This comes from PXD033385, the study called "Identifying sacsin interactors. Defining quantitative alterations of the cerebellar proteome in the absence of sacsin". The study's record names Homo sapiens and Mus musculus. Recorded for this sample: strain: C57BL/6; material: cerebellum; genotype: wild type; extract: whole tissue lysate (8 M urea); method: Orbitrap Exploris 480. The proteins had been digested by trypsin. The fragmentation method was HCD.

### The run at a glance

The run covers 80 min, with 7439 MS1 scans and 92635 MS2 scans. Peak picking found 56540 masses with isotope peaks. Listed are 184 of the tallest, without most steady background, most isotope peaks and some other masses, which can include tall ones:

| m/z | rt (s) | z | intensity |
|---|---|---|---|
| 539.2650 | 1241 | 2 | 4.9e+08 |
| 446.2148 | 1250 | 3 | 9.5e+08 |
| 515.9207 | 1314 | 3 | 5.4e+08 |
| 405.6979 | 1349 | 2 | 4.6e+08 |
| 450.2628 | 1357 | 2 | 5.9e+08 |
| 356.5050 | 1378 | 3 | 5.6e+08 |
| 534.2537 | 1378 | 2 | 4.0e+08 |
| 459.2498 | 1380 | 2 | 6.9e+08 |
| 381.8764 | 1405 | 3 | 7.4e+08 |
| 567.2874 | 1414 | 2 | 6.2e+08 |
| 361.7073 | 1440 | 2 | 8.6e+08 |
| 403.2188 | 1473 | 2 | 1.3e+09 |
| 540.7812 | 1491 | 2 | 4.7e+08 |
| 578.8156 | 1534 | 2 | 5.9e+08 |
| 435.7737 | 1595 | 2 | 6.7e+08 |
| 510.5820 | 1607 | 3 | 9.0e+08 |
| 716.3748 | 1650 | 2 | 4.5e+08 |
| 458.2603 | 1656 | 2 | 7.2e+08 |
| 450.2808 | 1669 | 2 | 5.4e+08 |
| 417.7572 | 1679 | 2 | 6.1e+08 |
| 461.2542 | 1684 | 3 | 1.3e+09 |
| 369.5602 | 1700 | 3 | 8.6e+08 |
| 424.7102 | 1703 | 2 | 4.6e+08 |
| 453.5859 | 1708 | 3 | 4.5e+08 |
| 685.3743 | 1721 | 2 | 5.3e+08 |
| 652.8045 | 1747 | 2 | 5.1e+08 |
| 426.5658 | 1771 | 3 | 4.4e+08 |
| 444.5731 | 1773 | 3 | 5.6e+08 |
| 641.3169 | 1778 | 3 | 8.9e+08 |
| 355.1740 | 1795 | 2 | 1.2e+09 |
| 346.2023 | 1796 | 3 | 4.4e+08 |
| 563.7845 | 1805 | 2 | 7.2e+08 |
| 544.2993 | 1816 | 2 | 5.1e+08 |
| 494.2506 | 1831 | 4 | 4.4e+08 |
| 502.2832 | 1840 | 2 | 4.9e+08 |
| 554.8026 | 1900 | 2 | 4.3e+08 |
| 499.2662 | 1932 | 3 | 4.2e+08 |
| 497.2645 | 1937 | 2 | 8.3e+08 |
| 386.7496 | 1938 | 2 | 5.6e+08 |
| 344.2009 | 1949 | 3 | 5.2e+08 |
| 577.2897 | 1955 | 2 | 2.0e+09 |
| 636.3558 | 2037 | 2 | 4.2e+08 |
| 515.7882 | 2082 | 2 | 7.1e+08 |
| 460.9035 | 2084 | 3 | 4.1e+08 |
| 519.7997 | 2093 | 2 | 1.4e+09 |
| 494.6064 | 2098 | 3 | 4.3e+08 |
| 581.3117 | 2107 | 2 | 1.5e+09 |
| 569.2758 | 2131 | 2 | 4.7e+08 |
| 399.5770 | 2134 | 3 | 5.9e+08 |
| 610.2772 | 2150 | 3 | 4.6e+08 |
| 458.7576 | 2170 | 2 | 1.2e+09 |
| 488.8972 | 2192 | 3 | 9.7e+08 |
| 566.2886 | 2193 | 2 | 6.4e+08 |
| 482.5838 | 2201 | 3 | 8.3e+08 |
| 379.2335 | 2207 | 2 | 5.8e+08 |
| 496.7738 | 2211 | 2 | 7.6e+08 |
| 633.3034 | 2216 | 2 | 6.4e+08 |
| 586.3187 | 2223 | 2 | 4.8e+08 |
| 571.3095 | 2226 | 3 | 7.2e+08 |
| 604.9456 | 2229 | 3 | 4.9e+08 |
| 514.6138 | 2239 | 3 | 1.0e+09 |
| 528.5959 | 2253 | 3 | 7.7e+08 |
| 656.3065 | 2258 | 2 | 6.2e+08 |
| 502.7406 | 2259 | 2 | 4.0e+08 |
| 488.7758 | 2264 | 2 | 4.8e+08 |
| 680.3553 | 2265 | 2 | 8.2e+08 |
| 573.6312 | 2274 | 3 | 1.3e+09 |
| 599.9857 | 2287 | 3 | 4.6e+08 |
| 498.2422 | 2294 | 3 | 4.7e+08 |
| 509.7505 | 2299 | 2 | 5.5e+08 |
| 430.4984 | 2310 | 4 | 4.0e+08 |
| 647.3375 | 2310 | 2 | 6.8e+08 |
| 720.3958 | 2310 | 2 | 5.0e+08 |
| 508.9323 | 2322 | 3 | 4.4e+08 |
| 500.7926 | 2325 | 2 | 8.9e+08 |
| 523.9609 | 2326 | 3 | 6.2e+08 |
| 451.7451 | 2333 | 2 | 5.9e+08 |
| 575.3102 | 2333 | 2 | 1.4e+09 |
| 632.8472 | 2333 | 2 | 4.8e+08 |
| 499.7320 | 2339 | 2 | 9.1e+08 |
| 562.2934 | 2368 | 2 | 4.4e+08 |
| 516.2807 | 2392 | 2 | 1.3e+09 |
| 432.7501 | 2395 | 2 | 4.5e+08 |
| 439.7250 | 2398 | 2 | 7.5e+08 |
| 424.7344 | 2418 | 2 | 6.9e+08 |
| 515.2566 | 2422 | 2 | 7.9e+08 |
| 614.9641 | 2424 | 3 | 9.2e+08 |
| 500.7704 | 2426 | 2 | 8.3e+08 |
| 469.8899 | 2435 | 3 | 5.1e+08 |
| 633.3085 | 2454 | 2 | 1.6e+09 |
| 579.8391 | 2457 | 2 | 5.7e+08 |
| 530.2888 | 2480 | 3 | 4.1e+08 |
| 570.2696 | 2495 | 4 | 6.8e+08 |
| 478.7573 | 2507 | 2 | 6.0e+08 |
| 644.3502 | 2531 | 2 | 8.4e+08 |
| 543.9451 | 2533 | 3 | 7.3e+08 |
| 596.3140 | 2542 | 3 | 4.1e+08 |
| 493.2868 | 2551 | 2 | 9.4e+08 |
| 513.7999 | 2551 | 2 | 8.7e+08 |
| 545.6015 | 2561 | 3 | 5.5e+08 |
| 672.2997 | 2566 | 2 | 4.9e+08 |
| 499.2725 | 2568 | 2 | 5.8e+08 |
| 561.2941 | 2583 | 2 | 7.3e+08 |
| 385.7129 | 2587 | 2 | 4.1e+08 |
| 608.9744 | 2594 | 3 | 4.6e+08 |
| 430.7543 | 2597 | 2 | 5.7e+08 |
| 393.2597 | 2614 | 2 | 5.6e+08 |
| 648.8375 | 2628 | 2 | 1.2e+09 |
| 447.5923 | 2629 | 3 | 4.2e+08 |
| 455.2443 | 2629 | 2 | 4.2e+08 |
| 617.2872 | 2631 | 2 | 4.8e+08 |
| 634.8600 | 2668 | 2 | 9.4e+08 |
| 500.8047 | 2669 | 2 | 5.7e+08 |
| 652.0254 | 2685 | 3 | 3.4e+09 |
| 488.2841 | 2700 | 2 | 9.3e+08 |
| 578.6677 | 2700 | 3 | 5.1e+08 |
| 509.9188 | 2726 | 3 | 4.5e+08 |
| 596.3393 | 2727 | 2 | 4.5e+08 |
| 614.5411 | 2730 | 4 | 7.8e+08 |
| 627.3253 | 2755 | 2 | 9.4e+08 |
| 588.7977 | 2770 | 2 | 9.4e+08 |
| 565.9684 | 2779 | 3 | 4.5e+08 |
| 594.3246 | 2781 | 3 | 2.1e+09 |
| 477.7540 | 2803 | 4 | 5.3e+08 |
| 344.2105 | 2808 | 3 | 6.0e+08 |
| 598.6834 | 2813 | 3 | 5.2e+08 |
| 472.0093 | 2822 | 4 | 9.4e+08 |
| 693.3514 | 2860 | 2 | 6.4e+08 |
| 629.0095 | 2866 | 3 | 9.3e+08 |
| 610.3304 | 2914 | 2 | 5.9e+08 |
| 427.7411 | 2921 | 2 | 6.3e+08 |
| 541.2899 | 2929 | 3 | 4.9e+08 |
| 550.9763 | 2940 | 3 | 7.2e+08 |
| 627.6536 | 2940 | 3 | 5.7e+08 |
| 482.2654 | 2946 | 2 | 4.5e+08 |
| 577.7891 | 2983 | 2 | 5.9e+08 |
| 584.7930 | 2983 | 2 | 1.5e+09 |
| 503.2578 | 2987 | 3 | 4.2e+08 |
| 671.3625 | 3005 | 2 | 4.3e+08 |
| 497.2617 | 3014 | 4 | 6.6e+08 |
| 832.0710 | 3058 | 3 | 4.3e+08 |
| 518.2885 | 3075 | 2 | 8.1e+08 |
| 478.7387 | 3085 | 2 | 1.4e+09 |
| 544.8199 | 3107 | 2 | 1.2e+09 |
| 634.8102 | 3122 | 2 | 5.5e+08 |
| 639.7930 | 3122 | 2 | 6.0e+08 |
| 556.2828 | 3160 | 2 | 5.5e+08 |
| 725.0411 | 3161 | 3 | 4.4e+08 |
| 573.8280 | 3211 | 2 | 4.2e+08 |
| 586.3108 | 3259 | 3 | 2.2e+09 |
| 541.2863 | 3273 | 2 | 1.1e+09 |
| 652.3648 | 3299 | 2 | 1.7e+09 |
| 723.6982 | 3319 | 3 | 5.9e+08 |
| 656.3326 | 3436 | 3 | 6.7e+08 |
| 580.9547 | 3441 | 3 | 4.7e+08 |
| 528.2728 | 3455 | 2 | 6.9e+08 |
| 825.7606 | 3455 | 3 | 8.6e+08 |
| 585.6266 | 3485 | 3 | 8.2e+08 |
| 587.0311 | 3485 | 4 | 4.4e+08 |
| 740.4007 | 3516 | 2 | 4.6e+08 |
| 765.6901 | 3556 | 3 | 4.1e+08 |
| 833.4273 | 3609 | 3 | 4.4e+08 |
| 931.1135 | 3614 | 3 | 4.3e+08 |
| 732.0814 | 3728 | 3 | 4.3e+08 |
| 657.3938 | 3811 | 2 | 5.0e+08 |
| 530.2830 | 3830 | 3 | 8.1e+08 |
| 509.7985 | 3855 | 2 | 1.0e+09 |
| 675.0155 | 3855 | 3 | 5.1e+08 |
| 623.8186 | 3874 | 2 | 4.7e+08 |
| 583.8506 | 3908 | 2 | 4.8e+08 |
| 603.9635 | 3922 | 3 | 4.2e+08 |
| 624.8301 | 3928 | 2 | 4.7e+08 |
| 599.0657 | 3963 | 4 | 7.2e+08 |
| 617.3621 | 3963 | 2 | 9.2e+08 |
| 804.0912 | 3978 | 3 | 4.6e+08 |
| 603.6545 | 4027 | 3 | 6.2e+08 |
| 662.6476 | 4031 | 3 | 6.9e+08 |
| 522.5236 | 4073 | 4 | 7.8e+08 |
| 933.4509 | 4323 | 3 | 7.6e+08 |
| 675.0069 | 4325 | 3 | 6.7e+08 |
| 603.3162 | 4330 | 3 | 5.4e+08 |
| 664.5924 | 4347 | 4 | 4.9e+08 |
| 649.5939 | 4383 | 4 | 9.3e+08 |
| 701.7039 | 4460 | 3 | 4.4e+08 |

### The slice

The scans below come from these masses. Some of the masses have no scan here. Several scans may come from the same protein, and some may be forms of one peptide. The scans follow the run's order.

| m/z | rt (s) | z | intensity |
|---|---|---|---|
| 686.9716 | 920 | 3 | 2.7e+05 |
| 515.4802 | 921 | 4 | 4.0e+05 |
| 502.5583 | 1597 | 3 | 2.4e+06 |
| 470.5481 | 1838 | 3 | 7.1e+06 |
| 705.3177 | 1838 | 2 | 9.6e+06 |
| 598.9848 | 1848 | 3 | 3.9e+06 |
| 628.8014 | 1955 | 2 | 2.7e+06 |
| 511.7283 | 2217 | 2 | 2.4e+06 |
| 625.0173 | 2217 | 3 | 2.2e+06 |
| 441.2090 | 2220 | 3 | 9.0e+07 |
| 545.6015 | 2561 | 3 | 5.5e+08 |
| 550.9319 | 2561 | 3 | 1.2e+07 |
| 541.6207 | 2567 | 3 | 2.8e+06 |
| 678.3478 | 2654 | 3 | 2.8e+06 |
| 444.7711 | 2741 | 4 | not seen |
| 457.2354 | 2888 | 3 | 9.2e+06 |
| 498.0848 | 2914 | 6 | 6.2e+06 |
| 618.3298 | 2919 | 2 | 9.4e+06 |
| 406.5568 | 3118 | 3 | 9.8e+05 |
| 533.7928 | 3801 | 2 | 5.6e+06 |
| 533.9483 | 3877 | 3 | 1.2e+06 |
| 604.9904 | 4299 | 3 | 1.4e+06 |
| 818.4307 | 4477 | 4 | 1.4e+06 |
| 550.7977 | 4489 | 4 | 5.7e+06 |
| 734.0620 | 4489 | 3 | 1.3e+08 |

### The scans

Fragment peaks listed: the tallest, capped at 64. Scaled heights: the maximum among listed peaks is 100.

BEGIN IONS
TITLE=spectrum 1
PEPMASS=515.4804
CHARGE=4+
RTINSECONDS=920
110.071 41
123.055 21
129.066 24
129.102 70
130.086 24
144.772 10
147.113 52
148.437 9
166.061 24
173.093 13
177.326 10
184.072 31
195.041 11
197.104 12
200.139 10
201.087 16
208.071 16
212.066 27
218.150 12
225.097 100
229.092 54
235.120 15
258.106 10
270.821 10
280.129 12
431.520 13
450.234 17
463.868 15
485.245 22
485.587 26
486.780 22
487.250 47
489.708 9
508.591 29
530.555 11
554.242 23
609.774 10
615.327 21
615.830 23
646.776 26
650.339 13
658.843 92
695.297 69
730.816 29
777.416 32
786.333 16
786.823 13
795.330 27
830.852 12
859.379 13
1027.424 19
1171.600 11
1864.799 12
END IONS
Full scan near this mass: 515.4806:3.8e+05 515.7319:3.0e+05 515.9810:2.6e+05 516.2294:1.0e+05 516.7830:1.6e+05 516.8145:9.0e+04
Ions assigned: 147.11 -> y1 +K; 487.25 -> y4 +PNE; 1027.42 -> y9; 646.78 -> y11^2+ +HQ; 431.52 -> y11^3+; 695.30 -> y12^2+ +P; 463.87 -> y12^3+; 730.82 -> y13^2+ +A; 795.33 -> y14^2+ +E; 530.56 -> y14^3+; 830.85 -> y15^2+ +A; 554.24 -> y15^3+; 859.38 -> y16^2+ +G; 229.09 -> b2 +NN; 786.82 -> b15^2+; 129.10 -> y1-18; 130.09 -> y1-17; 235.12 -> y4-18^2+; 786.33 -> y14-18^2+; 212.07 -> b2-17; 129.07 -> internal GA; 173.09 -> internal AE-28; 201.09 -> internal AE; 258.11 -> internal GAE; 110.07 -> immonium H
Candidate: NNLGAEAPHQNGECHPNEK - 99%

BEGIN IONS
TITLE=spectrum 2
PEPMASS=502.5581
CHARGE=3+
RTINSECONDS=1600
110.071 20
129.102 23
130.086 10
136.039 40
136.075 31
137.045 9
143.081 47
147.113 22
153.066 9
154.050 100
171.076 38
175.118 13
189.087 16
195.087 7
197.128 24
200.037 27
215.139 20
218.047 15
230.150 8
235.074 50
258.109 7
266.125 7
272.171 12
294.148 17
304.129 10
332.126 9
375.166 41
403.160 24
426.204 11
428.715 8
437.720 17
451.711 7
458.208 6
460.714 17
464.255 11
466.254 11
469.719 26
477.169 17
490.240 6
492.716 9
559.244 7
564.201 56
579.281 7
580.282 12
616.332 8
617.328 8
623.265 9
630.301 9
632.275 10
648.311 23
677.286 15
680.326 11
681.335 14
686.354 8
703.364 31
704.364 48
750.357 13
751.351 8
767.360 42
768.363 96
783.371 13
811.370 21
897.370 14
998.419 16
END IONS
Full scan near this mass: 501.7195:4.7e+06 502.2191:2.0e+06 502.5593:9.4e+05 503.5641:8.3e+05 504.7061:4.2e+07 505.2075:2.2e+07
Ions assigned: 175.12 -> y1 +R; 564.20 -> y4 +S(-h2o)C(cam)C(cam); 677.29 -> y5 +L; 897.37 -> y7 +GY; 998.42 -> y8 +T; 632.28 -> y11^2+ +AGH; 477.17 -> y3-18; 623.27 -> y11-18^2+; 490.24 -> b5-18; 648.31 -> b7-18; 811.37 -> b8-18; 215.14 -> a2; 266.13 -> internal AGH; 110.07 -> immonium H; 136.08 -> immonium Y
Candidate: ELAGHTGYLS(-h2o)C(cam)C(cam)R - 90%

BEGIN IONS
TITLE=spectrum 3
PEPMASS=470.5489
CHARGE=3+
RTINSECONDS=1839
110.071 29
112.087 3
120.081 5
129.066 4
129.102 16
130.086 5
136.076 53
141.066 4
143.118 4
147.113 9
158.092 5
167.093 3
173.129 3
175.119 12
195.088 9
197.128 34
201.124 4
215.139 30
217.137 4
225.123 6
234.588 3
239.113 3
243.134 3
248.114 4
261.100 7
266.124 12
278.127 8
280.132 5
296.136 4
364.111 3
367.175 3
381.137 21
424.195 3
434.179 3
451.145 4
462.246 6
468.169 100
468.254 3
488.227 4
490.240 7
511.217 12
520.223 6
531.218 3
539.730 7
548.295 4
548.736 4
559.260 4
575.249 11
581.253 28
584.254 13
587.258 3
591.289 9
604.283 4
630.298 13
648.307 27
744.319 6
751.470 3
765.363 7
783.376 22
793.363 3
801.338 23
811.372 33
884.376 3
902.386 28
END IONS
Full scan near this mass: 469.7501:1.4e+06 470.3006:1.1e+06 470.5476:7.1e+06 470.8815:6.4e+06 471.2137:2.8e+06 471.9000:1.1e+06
Relative to scan 2, this peptide measures about 96.03 Da lighter. The peaks in common include that scan's y1. Moved by the same mass, divided by the ion's charge: that scan's y4 to 468.17, y5 to 581.25, y7 to 801.34, y8 to 902.39, y11^2+ to 584.25.
Ions assigned: 175.12 -> y1 +R; 278.13 -> y2 +C; 381.14 -> y3 +C; 468.17 -> y4 +S; 234.59 -> y4^2+; 581.25 -> y5 +L; 744.32 -> y6 +Y; 801.34 -> y7 +G; 902.39 -> y8 +T; 520.22 -> y9^2+ +H; 548.74 -> y10^2+ +G; 584.25 -> y11^2+ +A; 243.13 -> b2 +EL; 158.09 -> y1-17; 261.10 -> y2-17; 364.11 -> y3-17; 451.15 -> y4-17; 884.38 -> y8-18; 511.22 -> y9-18^2+; 539.73 -> y10-18^2+; 575.25 -> y11-18^2+; 225.12 -> b2-18; 490.24 -> b5-18; 591.29 -> b6-18; 648.31 -> b7-18; 811.37 -> b8-18; 215.14 -> a2; 129.07 -> internal AG; 167.09 -> internal GH-28; 173.13 -> internal LS-28; 195.09 -> internal GH; 201.12 -> internal LS; 239.11 -> internal HT; 266.12 -> internal AGH; 296.14 -> internal GHT; 367.18 -> internal AGHT; 110.07 -> immonium H; 112.09 -> immonium R-17; 136.08 -> immonium Y
Candidate: ELAGHTGYLSCCR - 99%

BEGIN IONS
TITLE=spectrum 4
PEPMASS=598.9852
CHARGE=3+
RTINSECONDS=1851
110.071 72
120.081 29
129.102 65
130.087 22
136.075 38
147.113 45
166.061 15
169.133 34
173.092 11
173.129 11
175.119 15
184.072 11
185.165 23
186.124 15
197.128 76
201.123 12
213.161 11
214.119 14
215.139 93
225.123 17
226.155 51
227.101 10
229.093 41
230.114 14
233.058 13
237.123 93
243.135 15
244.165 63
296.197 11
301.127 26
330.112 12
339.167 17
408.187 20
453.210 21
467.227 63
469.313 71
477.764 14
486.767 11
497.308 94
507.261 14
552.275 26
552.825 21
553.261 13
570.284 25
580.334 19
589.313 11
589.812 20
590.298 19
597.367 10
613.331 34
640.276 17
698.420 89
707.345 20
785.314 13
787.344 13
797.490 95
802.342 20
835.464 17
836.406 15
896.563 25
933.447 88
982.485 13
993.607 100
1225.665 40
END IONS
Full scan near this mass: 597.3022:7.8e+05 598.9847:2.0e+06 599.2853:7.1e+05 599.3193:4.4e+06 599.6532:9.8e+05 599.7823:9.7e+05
Ions assigned: 147.11 -> y1 +K; 244.17 -> y2 +P; 469.31 -> y4 +PK; 597.37 -> y5 +Q; 698.42 -> y6 +T; 797.49 -> y7 +V; 896.56 -> y8 +V; 993.61 -> y9 +P; 497.31 -> y9^2+; 1225.67 -> y11 +CE; 613.33 -> y11^2+; 243.14 -> b2 +EL; 570.28 -> b5 +NNV; 802.34 -> b7 +CE; 129.10 -> y1-18; 130.09 -> y1-17; 226.16 -> y2-18; 552.83 -> y10-18^2+; 225.12 -> b2-18; 339.17 -> b3-18; 453.21 -> b4-18; 552.28 -> b5-18; 553.26 -> b5-17; 785.31 -> b7-17; 215.14 -> a2; 169.13 -> internal PV-28; 173.13 -> internal VT-28; 186.12 -> internal NV-28; 197.13 -> internal PV; 201.12 -> internal VT; 214.12 -> internal NV; 227.10 -> internal EP; 229.09 -> internal NN; 230.11 -> internal TQ; 233.06 -> internal CE; 296.20 -> internal PVV; 330.11 -> internal CEP
Candidate: ELNNVCEPVVTQPKPK - 99%

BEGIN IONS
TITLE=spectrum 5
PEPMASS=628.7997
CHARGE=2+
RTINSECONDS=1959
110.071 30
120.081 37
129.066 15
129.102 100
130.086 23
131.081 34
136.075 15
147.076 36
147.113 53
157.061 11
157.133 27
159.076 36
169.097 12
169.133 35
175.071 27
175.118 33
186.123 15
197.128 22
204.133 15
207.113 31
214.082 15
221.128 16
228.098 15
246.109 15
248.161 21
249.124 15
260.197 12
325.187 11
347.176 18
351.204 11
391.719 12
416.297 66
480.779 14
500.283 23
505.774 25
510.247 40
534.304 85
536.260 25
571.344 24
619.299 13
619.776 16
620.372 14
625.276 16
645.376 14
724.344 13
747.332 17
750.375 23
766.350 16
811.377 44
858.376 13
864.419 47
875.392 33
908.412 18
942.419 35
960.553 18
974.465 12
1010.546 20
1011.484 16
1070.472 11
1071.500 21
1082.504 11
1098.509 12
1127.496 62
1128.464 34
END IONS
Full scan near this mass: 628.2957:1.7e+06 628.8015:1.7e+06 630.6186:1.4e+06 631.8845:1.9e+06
Ions assigned: 175.12 -> y1 +R; 510.25 -> y4 +GFM; 625.28 -> y5 +D; 724.34 -> y6 +V; 811.38 -> y7 +S; 942.42 -> y8 +M; 1070.47 -> y9 +Q; 1127.50 -> y10 +G; 186.12 -> b2 +KG; 169.10 -> b2-17; 619.30 -> parent-18^2+; 120.08 -> immonium F
Candidate: KGQMSVDGFMR with an M+1 precursor - 99%

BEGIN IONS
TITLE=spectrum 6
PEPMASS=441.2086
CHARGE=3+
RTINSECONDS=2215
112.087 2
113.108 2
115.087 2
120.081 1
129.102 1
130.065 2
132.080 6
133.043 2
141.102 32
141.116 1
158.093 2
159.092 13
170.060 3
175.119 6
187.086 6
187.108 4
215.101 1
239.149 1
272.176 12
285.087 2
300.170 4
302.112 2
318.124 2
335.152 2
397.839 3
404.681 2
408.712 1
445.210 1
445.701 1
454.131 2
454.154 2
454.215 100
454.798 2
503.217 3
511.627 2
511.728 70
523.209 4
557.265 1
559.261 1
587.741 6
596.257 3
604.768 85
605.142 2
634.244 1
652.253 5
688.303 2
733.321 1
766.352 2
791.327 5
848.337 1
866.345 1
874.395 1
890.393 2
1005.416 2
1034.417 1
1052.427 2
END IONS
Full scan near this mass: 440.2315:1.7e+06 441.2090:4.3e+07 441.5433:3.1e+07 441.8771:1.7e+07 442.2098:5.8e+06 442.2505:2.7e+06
Ions assigned: 175.12 -> y1 +R; 335.15 -> y2 +C(cam); 523.21 -> y4 +GM; 652.25 -> y5 +E; 404.68 -> y6^2+ +R; 454.22 -> y7^2+ +V; 511.73 -> y8^2+ +D; 604.77 -> y9^2+ +W; 300.17 -> b2 +LW; 158.09 -> y1-17; 318.12 -> y2-17; 634.24 -> y5-18; 791.33 -> y6-17; 890.39 -> y7-17; 445.21 -> y7-18^2+; 445.70 -> y7-17^2+; 1005.42 -> y8-17; 503.22 -> y8-17^2+; 596.26 -> y9-17^2+; 272.18 -> a2; 187.11 -> internal DV-28; 215.10 -> internal DV; 302.11 -> internal WD; 112.09 -> immonium R-17; 133.04 -> immonium C(cam); 159.09 -> immonium W
Candidate: LWDVREGMC(cam)R - 99%

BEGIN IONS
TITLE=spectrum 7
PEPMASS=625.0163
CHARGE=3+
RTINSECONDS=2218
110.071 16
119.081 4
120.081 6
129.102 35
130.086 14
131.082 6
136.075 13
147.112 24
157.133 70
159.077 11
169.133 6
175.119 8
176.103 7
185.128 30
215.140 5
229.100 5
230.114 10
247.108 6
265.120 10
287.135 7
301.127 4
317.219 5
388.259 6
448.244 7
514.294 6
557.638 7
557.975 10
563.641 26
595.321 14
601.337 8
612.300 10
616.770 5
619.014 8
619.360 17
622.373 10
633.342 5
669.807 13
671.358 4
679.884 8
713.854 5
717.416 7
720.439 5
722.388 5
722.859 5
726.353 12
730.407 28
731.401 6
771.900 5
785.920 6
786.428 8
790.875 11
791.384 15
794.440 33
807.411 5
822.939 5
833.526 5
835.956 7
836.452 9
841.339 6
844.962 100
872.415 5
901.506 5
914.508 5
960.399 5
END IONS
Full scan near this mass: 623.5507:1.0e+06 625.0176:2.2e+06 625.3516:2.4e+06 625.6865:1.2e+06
Ions assigned: 147.11 -> y1 +K; 317.22 -> y3 +GL; 388.26 -> y4 +A; 717.42 -> y7 +TEV; 622.37 -> y11^2+; 679.88 -> y12^2+ +D; 730.41 -> y13^2+ +T; 794.44 -> y14^2+ +Q; 844.96 -> y15^2+ +T; 563.64 -> y15^3+; 901.51 -> y16^2+ +L; 601.34 -> y16^3+; 185.13 -> b2 +AL; 914.51 -> b8; 514.29 -> b9^2+ +I; 129.10 -> y1-18; 130.09 -> y1-17; 785.92 -> y14-17^2+; 835.96 -> y15-18^2+; 836.45 -> y15-17^2+; 612.30 -> b6-18; 157.13 -> a2; 619.01 -> parent-18^3+; 215.14 -> internal LT; 230.11 -> internal TQ; 786.43 -> y14-17^2+ isotope
Candidate: ALTQTDRKIETEVAGLK - 99%

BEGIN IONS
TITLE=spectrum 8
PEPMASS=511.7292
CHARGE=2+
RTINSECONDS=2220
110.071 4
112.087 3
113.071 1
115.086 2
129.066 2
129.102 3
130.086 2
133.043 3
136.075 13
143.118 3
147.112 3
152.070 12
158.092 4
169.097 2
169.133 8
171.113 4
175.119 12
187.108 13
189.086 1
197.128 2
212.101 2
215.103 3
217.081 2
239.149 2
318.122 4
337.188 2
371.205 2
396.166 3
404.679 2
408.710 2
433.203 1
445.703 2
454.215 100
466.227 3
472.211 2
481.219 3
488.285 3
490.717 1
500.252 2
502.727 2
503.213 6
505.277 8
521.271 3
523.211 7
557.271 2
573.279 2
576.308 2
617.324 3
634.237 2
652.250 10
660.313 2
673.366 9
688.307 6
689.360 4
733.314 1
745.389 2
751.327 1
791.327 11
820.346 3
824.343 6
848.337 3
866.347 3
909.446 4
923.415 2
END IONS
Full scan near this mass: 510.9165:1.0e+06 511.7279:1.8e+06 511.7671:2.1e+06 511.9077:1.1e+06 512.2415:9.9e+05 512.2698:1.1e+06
Compared with scan 6, this peptide measures about 299.16 Da lighter. Recurring here: scan 6's y1, y4, y5, y6^2+ and y7^2+.
Ions assigned: 175.12 -> y1 +R; 523.21 -> y4 +GMC(cam); 652.25 -> y5 +E; 404.68 -> y6^2+ +R; 454.22 -> y7^2+ +V; 215.10 -> b2 +DV; 371.21 -> b3 +R; 500.25 -> b4 +E; 557.27 -> b5 +G; 688.31 -> b6 +M; 848.34 -> b7 +C(cam); 158.09 -> y1-17; 318.12 -> y2-17; 634.24 -> y5-18; 791.33 -> y6-17; 396.17 -> y6-17^2+; 445.70 -> y7-17^2+; 187.11 -> a2; 660.31 -> a6; 820.35 -> a7; 502.73 -> parent-18^2+; 503.21 -> parent-17^2+; 112.09 -> immonium R-17; 133.04 -> immonium C(cam)
Candidate: DVREGMC(cam)R - 99%

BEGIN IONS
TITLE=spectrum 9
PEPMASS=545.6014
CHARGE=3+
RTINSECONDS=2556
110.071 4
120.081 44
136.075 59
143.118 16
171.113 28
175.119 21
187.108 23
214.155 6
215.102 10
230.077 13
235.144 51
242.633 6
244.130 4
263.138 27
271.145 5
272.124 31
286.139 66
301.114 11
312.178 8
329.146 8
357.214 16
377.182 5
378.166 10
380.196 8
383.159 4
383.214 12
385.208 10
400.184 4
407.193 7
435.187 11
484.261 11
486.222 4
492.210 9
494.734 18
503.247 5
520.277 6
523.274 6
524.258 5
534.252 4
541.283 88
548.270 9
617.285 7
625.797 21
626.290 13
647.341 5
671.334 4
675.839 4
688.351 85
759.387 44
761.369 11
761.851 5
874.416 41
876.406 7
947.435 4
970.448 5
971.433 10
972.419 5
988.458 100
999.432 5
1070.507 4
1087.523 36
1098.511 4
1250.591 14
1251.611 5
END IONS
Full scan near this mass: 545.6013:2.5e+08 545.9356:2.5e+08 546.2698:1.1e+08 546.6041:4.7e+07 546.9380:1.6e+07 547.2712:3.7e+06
Ions assigned: 175.12 -> y1 +R; 312.18 -> y2 +H; 383.21 -> y3 +A; 484.26 -> y4 +T; 242.63 -> y4^2+; 541.28 -> y5 +G; 271.15 -> y5^2+; 688.35 -> y6 +F; 759.39 -> y7 +A; 380.20 -> y7^2+; 874.42 -> y8 +D; 988.46 -> y9 +N; 494.73 -> y9^2+; 1087.52 -> y10 +V; 1250.59 -> y11 +Y; 625.80 -> y11^2+; 171.11 -> b2 +LG; 286.14 -> b3 +D; 385.21 -> b4 +V; 548.27 -> b5 +Y; 647.34 -> b6 +V; 876.41 -> b8 +ND; 947.44 -> b9 +A; 523.27 -> y5-18; 524.26 -> y5-17; 970.45 -> y9-18; 971.43 -> y9-17; 486.22 -> y9-17^2+; 1070.51 -> y10-17; 617.29 -> y11-17^2+; 143.12 -> a2; 357.21 -> a4; 520.28 -> a5; 187.11 -> internal DV-28; 215.10 -> internal DV; 230.08 -> internal ND; 235.14 -> internal VY-28; 263.14 -> internal VY; 272.12 -> internal GDV; 301.11 -> internal NDA; 329.15 -> internal VND; 377.18 -> internal YVN; 378.17 -> internal DVY; 400.18 -> internal VNDA; 435.19 -> internal GDVY; 492.21 -> internal YVND; 110.07 -> immonium H; 120.08 -> immonium F; 136.08 -> immonium Y
Candidate: LGDVYVNDAFGTAHR - 99%

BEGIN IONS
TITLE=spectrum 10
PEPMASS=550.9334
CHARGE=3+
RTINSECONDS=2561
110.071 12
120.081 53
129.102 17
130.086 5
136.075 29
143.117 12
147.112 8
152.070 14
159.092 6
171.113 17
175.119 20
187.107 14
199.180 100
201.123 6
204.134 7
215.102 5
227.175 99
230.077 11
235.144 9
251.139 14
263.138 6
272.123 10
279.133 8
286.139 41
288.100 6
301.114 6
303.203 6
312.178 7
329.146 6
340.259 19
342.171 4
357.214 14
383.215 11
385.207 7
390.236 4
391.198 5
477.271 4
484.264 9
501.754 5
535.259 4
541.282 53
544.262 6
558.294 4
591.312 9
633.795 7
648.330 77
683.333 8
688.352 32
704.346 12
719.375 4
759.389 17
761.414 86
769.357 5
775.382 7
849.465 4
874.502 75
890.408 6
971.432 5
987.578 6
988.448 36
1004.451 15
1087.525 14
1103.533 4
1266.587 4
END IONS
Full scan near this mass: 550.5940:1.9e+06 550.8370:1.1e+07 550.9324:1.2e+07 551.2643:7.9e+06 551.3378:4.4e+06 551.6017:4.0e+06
Ions assigned: no assignments
Candidate: no peptide assigned

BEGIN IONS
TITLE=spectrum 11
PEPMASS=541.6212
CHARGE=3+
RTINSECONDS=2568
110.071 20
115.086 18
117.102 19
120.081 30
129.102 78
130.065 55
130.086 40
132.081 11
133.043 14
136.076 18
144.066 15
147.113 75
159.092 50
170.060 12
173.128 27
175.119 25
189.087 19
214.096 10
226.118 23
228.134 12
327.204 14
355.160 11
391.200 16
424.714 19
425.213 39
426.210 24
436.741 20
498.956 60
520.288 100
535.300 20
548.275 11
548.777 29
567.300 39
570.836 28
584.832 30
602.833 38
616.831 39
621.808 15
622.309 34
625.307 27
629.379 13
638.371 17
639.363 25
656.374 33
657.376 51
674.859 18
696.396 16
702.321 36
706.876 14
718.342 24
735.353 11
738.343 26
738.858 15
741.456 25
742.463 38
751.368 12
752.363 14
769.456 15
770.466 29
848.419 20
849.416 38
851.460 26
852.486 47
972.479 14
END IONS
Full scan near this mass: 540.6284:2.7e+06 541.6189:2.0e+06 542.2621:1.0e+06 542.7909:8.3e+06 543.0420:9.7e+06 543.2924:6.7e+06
Ions assigned: 147.11 -> y1 +K; 391.20 -> y3 +PM(ox); 436.74 -> b7^2+; 567.30 -> b9^2+ +FN; 616.83 -> b10^2+ +V; 129.10 -> y1-18; 130.09 -> y1-17; 327.20 -> y3-64; 120.08 -> b2-17^2+; 520.29 -> parent-64^3+
Candidate: RVVM(ox)RVDFNVPM(ox)K - 90%

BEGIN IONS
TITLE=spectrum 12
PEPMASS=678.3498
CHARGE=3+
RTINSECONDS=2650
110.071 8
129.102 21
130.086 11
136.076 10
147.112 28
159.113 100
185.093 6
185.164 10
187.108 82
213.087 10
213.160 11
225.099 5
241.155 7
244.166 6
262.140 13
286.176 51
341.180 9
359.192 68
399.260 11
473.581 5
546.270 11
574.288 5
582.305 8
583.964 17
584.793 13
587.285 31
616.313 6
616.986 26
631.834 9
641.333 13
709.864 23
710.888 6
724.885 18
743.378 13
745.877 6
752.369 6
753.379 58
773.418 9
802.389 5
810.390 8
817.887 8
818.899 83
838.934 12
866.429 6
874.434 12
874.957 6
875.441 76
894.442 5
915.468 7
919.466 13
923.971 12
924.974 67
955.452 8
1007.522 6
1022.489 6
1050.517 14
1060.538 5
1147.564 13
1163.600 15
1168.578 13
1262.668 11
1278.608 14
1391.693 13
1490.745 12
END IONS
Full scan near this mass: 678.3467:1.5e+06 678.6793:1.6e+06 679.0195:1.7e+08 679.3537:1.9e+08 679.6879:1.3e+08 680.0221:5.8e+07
Ions assigned: 147.11 -> y1 +K; 262.14 -> y2 +D; 359.19 -> y3 +P; 587.29 -> y5 +PM; 743.38 -> y7 +GV; 955.45 -> y9 +PD; 1168.58 -> y11 +GR; 584.79 -> y11^2+; 641.33 -> y12^2+ +L; 709.86 -> y13^2+ +H; 817.89 -> y15^2+ +M(ox)S(-h2o); 874.43 -> y16^2+ +L; 923.97 -> y17^2+ +V; 616.31 -> y17^3+; 187.11 -> b2 +SV; 286.18 -> b3 +V; 399.26 -> b4 +L; 752.37 -> b7 +M(ox)S(-h2o)H; 129.10 -> y1-18; 130.09 -> y1-17; 341.18 -> y3-18; 159.11 -> a2; 185.09 -> internal PD-28; 185.16 -> internal VL-28; 213.09 -> internal PD; 213.16 -> internal VL; 110.07 -> immonium H
Candidate: SVVLM(ox)S(-h2o)HLGRPDGVPMPDK - 90%

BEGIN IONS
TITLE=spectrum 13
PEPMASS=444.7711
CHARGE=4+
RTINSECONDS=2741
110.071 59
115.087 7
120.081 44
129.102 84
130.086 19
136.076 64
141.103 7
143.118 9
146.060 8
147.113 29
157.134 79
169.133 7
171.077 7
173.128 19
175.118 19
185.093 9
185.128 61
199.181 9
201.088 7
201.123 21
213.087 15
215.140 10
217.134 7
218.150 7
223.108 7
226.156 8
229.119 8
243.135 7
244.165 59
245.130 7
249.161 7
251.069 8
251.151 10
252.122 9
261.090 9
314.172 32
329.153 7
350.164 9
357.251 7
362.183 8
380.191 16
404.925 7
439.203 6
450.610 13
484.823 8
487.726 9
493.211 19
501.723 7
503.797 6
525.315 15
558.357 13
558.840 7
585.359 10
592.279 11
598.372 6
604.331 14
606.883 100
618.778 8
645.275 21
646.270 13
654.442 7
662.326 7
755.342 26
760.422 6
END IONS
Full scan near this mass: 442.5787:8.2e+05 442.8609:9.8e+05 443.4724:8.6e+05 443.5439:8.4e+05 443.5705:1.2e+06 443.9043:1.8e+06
Ions assigned: 175.12 -> y1 +R; 654.44 -> y5; 484.82 -> y8^2+ +SVK; 558.36 -> y9^2+ +F; 606.88 -> y10^2+ +P; 404.93 -> y10^3+; 450.61 -> y11^3+ +H; 185.13 -> b2 +AL; 314.17 -> b3 +E; 598.37 -> y10-17^2+; 157.13 -> a2; 362.18 -> internal ELH-18; 380.19 -> internal ELH; 110.07 -> immonium H; 120.08 -> immonium F
Candidate: ALELHPFSVKPLLRR - 99%

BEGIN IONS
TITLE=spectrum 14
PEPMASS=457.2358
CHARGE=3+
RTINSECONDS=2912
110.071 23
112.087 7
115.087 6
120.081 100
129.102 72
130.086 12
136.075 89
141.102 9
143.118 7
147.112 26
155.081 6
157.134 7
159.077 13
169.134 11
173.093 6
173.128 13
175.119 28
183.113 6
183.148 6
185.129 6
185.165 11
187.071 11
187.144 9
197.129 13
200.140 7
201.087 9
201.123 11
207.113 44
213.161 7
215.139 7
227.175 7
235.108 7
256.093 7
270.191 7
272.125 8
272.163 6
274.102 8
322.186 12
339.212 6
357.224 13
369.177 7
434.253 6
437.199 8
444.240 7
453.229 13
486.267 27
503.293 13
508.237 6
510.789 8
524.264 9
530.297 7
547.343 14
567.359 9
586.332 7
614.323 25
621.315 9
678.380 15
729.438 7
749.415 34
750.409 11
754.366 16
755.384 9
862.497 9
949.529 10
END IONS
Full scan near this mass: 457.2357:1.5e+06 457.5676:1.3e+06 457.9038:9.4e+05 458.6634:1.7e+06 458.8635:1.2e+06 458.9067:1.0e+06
Ions assigned: 147.11 -> y1 +K; 434.25 -> y3 +MR; 547.34 -> y4 +L; 678.38 -> y5 +M; 749.42 -> y6 +A; 862.50 -> y7 +L; 949.53 -> y8 +S; 510.79 -> y9^2+ +A; 235.11 -> b2 +AY; 129.10 -> y1-18; 130.09 -> y1-17; 207.11 -> a2; 256.09 -> internal DAS-18; 274.10 -> internal DAS; 112.09 -> immonium R-17; 136.08 -> immonium Y
Candidate: AYDASLAMLMRK - 99%

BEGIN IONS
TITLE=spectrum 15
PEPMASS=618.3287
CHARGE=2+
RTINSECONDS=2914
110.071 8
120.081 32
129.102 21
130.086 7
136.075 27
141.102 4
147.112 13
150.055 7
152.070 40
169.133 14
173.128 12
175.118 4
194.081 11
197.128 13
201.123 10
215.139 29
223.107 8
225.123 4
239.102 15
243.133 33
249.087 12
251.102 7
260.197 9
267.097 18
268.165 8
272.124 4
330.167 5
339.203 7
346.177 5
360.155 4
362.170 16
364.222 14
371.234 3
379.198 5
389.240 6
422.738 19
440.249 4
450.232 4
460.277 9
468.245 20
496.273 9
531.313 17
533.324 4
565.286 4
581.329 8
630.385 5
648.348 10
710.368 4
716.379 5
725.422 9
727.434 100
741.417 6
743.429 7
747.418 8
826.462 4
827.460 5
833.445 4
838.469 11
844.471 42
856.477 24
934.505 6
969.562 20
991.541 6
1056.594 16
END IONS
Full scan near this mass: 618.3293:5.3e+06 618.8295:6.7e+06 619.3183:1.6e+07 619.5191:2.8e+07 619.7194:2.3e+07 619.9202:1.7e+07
Ions assigned: no assignments
Candidate: no reliable match

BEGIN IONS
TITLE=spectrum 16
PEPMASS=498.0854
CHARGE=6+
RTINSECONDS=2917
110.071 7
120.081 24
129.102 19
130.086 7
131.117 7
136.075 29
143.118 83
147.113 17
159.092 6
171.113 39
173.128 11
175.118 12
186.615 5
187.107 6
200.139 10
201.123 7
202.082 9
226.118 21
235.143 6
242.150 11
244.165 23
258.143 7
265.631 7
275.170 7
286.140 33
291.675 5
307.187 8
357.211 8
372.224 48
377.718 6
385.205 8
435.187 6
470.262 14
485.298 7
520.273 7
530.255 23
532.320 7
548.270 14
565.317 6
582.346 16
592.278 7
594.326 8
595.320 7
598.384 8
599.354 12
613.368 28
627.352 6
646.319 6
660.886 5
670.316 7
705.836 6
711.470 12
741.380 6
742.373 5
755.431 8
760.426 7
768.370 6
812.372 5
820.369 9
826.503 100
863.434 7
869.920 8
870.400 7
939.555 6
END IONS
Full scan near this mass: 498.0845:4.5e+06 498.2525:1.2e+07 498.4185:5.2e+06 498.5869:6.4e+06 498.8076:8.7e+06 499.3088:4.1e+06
Against scan 9, this peptide measures about 1348.69 Da heavier. Shared peaks include that scan's b2, b3, b4 and b5.
Ions assigned: 147.11 -> y1 +K; 275.17 -> y2 +Q; 372.22 -> y3 +P; 186.62 -> y3^2+; 599.35 -> y5 +NL; 755.43 -> y7 +GV; 171.11 -> b2 +LG; 286.14 -> b3 +D; 385.21 -> b4 +V; 548.27 -> b5 +Y; 129.10 -> y1-18; 130.09 -> y1-17; 530.26 -> b5-18; 143.12 -> a2; 258.14 -> a3; 357.21 -> a4; 520.27 -> a5; 226.12 -> internal PQ; 435.19 -> internal GDVY; 110.07 -> immonium H; 120.08 -> immonium F; 136.08 -> immonium Y
Candidate: LGDVYVNDAFGTAHRAHSSMVGVNLPQK - 90%

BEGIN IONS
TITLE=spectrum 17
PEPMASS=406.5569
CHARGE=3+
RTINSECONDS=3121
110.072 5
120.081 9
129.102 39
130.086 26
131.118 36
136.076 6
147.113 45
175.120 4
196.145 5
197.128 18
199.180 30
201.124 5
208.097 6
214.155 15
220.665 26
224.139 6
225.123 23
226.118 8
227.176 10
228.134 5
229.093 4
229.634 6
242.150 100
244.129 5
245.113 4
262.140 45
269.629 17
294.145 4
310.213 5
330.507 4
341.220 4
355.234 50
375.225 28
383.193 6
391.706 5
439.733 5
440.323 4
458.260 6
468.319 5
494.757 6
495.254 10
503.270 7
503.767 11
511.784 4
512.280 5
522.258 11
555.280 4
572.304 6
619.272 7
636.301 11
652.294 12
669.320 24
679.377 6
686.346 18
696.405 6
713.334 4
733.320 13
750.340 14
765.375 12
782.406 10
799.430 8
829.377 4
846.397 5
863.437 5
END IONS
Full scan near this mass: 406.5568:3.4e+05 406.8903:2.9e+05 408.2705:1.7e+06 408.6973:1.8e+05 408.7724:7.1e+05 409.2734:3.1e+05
Ions assigned: 147.11 -> y1 +K; 262.14 -> y2 +D; 375.23 -> y3 +L; 522.26 -> y4 +M(ox); 636.30 -> y5 +N; 750.34 -> y6 +N; 242.15 -> b2 +IQ; 355.23 -> b3 +L; 468.32 -> b4 +I; 696.41 -> b6 +NN; 129.10 -> y1-18; 130.09 -> y1-17; 244.13 -> y2-18; 245.11 -> y2-17; 458.26 -> y4-64; 572.30 -> y5-64; 619.27 -> y5-17; 686.35 -> y6-64; 733.32 -> y6-17; 799.43 -> y7-64; 846.40 -> y7-17; 224.14 -> b2-18; 225.12 -> b2-17; 679.38 -> b6-17; 214.16 -> a2; 440.32 -> a4; 199.18 -> internal LI-28; 227.18 -> internal LI; 228.13 -> internal IN; 229.09 -> internal NN; 341.22 -> internal LIN
Candidate: IQLINNM(ox)LDK - 99%

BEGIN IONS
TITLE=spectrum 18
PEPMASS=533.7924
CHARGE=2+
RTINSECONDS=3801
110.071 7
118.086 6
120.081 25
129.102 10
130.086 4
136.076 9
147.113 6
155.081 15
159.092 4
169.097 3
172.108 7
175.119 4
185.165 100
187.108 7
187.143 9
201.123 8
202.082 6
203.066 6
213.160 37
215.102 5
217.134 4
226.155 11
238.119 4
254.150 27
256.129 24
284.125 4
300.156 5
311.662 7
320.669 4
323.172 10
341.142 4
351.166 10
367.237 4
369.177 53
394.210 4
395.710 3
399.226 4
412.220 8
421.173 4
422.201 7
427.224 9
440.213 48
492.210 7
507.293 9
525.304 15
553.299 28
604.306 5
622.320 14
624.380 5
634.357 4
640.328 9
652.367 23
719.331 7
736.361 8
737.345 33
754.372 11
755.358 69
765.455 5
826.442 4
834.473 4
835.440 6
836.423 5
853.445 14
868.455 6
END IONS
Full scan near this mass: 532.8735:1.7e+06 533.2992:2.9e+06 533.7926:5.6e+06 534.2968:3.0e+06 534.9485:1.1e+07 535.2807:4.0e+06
Ions assigned: 118.09 -> y1 +V; 215.10 -> y2 +N(-nh3); 213.16 -> b2 +VL; 367.24 -> b4 +PG; 652.37 -> b7 +VDA; 765.46 -> b8 +L; 284.13 -> y3-18; 836.42 -> y9-18; 634.36 -> b7-18; 834.47 -> b9-18; 185.17 -> a2; 254.15 -> internal PGV; 300.16 -> internal DAL; 369.18 -> internal PGVD; 399.23 -> internal VDAL; 440.21 -> internal PGVDA; 553.30 -> internal PGVDAL
Candidate: VLPGVDALSN(-nh3)V - 75% or none of these - 25%

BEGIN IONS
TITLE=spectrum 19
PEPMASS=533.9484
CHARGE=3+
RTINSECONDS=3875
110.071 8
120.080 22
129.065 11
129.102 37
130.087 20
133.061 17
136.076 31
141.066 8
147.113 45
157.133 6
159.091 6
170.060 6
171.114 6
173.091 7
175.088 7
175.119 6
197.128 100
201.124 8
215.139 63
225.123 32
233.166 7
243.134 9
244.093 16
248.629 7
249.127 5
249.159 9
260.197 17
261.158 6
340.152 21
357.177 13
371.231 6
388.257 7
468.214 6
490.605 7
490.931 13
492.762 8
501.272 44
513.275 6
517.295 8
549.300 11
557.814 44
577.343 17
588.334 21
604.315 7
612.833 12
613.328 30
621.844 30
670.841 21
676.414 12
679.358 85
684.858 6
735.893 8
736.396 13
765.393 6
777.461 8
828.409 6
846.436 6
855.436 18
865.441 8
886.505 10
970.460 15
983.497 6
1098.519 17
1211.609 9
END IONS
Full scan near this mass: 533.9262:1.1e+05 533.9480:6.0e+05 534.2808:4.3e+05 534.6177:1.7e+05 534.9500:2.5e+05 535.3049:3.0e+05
Ions assigned: 147.11 -> y1 +K; 260.20 -> y2 +L; 388.26 -> y3 +Q; 517.30 -> y4 +E; 588.33 -> y5 +A; 501.27 -> y8^2+ +RQE; 557.81 -> y9^2+ +L; 621.84 -> y10^2+ +Q; 679.36 -> y11^2+ +D; 735.89 -> y12^2+ +L; 243.13 -> b2 +EL; 129.10 -> y1-18; 130.09 -> y1-17; 371.23 -> y3-17; 828.41 -> y7-17; 492.76 -> y8-17^2+; 549.30 -> y9-17^2+; 612.83 -> y10-18^2+; 613.33 -> y10-17^2+; 670.84 -> y11-17^2+; 225.12 -> b2-18; 340.15 -> b3-18; 468.21 -> b4-18; 865.44 -> b7-18; 215.14 -> a2; 244.09 -> internal DQ; 357.18 -> internal LDQ; 513.28 -> internal DQLR; 736.40 -> y12^2+ isotope
Candidate: ELDQLRQEAEQLK - 99%

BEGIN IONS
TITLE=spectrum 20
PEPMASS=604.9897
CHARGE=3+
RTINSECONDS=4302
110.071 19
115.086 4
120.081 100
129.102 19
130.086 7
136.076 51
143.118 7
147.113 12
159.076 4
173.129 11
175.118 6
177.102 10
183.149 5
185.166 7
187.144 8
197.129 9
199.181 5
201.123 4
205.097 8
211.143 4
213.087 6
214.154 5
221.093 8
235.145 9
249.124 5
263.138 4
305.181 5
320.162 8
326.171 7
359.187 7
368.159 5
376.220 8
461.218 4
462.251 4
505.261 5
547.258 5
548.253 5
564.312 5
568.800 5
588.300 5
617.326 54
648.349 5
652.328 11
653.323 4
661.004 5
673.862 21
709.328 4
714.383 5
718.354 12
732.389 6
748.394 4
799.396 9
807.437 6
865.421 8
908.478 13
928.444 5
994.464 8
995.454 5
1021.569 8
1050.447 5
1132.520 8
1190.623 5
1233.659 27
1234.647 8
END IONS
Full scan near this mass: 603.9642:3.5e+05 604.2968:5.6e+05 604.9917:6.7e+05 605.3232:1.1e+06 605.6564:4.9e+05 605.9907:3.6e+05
Ions assigned: 175.12 -> y1 +R; 564.31 -> y4 +ELF; 807.44 -> y6 +KD; 908.48 -> y7 +T; 1021.57 -> y8 +I; 568.80 -> y9^2+ +D; 1233.66 -> y10 +P; 617.33 -> y10^2+; 673.86 -> y11^2+ +L; 205.10 -> b2 +FG; 368.16 -> b3 +Y; 177.10 -> a2; 183.15 -> internal LP-28; 211.14 -> internal LP; 213.09 -> internal PD; 221.09 -> internal GY; 235.15 -> internal YV-28; 263.14 -> internal YV; 320.16 -> internal GYV; 326.17 -> internal LPD; 376.22 -> internal YVL; 120.08 -> immonium F; 136.08 -> immonium Y
Candidate: FGYVLPDITKDELFR - 99%

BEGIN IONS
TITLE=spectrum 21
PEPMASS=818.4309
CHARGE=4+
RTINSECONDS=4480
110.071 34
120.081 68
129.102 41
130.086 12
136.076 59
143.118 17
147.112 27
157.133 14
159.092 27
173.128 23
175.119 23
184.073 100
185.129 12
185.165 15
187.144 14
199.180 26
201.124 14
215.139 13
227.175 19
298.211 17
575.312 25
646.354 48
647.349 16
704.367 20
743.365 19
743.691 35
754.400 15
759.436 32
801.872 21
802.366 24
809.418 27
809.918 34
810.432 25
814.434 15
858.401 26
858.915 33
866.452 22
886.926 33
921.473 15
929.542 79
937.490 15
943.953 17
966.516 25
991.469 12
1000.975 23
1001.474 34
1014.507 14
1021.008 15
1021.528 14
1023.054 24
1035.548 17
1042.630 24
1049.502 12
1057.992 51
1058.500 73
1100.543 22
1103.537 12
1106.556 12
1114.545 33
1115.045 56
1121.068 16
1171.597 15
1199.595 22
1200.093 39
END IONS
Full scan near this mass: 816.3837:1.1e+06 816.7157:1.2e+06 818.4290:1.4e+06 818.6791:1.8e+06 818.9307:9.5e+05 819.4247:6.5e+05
Ions assigned: 175.12 -> y1 +R; 575.31 -> y5; 646.35 -> y6 +A; 759.44 -> y7 +L; 929.54 -> y9 +GI; 1042.63 -> y10 +I; 801.87 -> b13^2+; 858.40 -> b14^2+ +L; 886.93 -> b15^2+ +G; 1000.98 -> b17^2+ +LD; 1057.99 -> b18^2+ +N; 1114.55 -> b19^2+ +L; 743.37 -> b19^3+; 1199.60 -> b21^2+ +IG; 1049.50 -> b18-17^2+; 298.21 -> internal ILA; 136.08 -> immonium Y; 159.09 -> immonium W; 1001.47 -> b17^2+ isotope; 1058.50 -> b18^2+ isotope; 1115.05 -> b19^2+ isotope; 1200.09 -> b21^2+ isotope
Candidate: RPWEEGNREDGYLLGLDNLIGILASLAER with an M+1 precursor - 85% or none of these - 15%

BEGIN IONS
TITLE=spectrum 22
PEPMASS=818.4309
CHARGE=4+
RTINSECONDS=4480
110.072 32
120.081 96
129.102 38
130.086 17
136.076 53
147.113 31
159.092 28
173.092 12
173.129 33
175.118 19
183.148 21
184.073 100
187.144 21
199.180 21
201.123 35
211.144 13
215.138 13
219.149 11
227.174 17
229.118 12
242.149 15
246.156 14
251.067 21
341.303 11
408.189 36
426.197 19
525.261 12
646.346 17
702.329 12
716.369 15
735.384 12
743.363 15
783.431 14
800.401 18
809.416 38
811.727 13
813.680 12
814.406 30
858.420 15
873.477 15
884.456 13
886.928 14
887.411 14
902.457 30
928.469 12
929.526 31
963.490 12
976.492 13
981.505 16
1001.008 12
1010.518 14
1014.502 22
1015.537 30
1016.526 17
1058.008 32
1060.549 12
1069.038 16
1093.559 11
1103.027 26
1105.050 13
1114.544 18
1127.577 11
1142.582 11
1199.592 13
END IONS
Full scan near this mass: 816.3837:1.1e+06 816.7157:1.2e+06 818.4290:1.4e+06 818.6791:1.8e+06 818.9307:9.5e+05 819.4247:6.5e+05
Ions assigned: 175.12 -> y1 +R; 646.35 -> y6; 929.53 -> y9 +GIL; 858.42 -> b14^2+; 886.93 -> b15^2+ +G; 1058.01 -> b18^2+ +LDN; 1114.54 -> b19^2+ +L; 743.36 -> b19^3+; 1199.59 -> b21^2+ +IG; 426.20 -> b7-18^2+; 813.68 -> parent-18^4+; 136.08 -> immonium Y; 159.09 -> immonium W
Candidate: RPWEEGNREDGYLLGLDNLIGILASLAER with an M+1 precursor - 45% or none of these - 55%

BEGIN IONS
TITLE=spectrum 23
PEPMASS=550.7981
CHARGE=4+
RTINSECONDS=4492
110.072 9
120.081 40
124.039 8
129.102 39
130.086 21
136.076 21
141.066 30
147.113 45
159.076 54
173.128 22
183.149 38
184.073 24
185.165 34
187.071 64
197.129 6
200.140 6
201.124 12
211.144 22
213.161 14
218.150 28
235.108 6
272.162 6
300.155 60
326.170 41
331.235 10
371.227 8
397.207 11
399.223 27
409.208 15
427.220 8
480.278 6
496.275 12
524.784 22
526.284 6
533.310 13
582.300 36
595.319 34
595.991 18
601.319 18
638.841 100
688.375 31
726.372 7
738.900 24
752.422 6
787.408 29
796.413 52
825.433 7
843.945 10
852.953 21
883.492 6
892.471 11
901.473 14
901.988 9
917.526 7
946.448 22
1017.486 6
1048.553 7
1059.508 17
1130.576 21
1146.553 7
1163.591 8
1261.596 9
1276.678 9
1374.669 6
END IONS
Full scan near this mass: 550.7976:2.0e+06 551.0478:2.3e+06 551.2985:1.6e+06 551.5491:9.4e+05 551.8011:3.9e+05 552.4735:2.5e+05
Ions assigned: 147.11 -> y1 +K; 218.15 -> y2 +A; 331.24 -> y3 +L; 533.31 -> y5 +AM; 917.53 -> y8 +LRD; 1048.55 -> y9 +M; 524.78 -> y9^2+; 1163.59 -> y10 +D; 582.30 -> y10^2+; 1276.68 -> y11 +L; 638.84 -> y11^2+; 688.38 -> y12^2+ +V; 738.90 -> y13^2+ +T; 796.41 -> y14^2+ +D; 852.95 -> y15^2+ +L; 901.47 -> y16^2+ +P; 601.32 -> y16^3+; 187.07 -> b2 +GE; 300.16 -> b3 +L; 399.22 -> b4 +V; 496.28 -> b5 +P; 825.43 -> b8 +LDT; 129.10 -> y1-18; 130.09 -> y1-17; 200.14 -> y2-18; 201.12 -> y2-17; 787.41 -> y7-17; 1146.55 -> y10-17; 843.95 -> y15-18^2+; 892.47 -> y16-18^2+; 159.08 -> a2; 272.16 -> a3; 371.23 -> a4; 183.15 -> internal PL-28; 185.17 -> internal LV-28; 197.13 -> internal VP; 211.14 -> internal PL; 213.16 -> internal LV; 326.17 -> internal PLD; 427.22 -> internal PLDT; 526.28 -> internal PLDTV
Candidate: GELVPLDTVLDMLRDAMLAK - 99%

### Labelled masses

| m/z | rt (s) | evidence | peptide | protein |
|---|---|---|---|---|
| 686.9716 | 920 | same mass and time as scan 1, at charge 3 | NNLGAEAPHQNGECHPNEK | Hsph1 |
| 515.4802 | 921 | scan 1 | NNLGAEAPHQNGECHPNEK | Hsph1 |
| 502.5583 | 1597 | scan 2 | ELAGHTGYLS(-h2o)C(cam)C(cam)R | Gnb1 |
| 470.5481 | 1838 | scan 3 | ELAGHTGYLSCCR | Gnb1 |
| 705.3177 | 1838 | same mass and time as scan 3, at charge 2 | ELAGHTGYLSCCR | Gnb1 |
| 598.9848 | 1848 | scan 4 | ELNNVCEPVVTQPKPK | Hsph1 |
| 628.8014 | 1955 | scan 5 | KGQMSVDGFMR with an M+1 precursor | Plcb1 |
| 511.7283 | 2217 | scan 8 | DVREGMC(cam)R | Gnb1 |
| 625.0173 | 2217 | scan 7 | ALTQTDRKIETEVAGLK | Mcur1 |
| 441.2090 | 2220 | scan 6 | LWDVREGMC(cam)R | Gnb1 |
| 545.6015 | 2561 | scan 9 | LGDVYVNDAFGTAHR | Pgk1 (or a close relative) |
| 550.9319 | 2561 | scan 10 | not assigned | - |
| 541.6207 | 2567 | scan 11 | RVVM(ox)RVDFNVPM(ox)K | Pgk1 |
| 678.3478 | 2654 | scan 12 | SVVLM(ox)S(-h2o)HLGRPDGVPMPDK | Pgk1 |
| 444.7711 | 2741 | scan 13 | ALELHPFSVKPLLRR | Spag1 |
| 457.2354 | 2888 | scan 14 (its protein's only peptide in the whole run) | AYDASLAMLMRK | EIF2B3 (rests on one peptide) |
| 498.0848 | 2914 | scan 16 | LGDVYVNDAFGTAHRAHSSMVGVNLPQK | Pgk1 |
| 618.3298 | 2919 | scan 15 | not assigned | - |
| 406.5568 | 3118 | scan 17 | IQLINNM(ox)LDK | Pgk1 |
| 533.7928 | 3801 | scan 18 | VLPGVDALSN(-nh3)V (uncertain) | Pgk1, if the peptide is right |
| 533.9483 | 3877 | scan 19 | ELDQLRQEAEQLK | Gnb1 |
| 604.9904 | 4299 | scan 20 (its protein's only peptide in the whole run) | FGYVLPDITKDELFR | Mrpl15 (rests on one peptide) |
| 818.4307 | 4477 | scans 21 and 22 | RPWEEGNREDGYLLGLDNLIGILASLAER with an M+1 precursor | Itpka |
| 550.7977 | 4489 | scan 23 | GELVPLDTVLDMLRDAMLAK | Ak1 |
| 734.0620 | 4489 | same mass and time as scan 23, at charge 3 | GELVPLDTVLDMLRDAMLAK | Ak1 |

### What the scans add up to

- Scans 1 and 4: 2 peptides of Heat shock protein 105 kDa (Hsph1, Q61699). These scans cover residues 792-807 and 832-850 of its 858 residues.
- Scans 2, 3, 6, 8 and 19: 4 peptides of Guanine nucleotide-binding protein G(I)/G(S)/G(T) subunit beta-1 (Gnb1, P62874). These scans cover residues 3-15, 138-150 and 210-219 of its 340 residues.
- Scans 9, 11, 12, 16 and 17: 5 peptides of Phosphoglycerate kinase 1 (Pgk1, P09411). These scans cover residues 18-30, 57-75, 157-184 and 221-230 of its 417 residues. 1 of the peptides could also come from a close relative. Scan 18 may belong here too.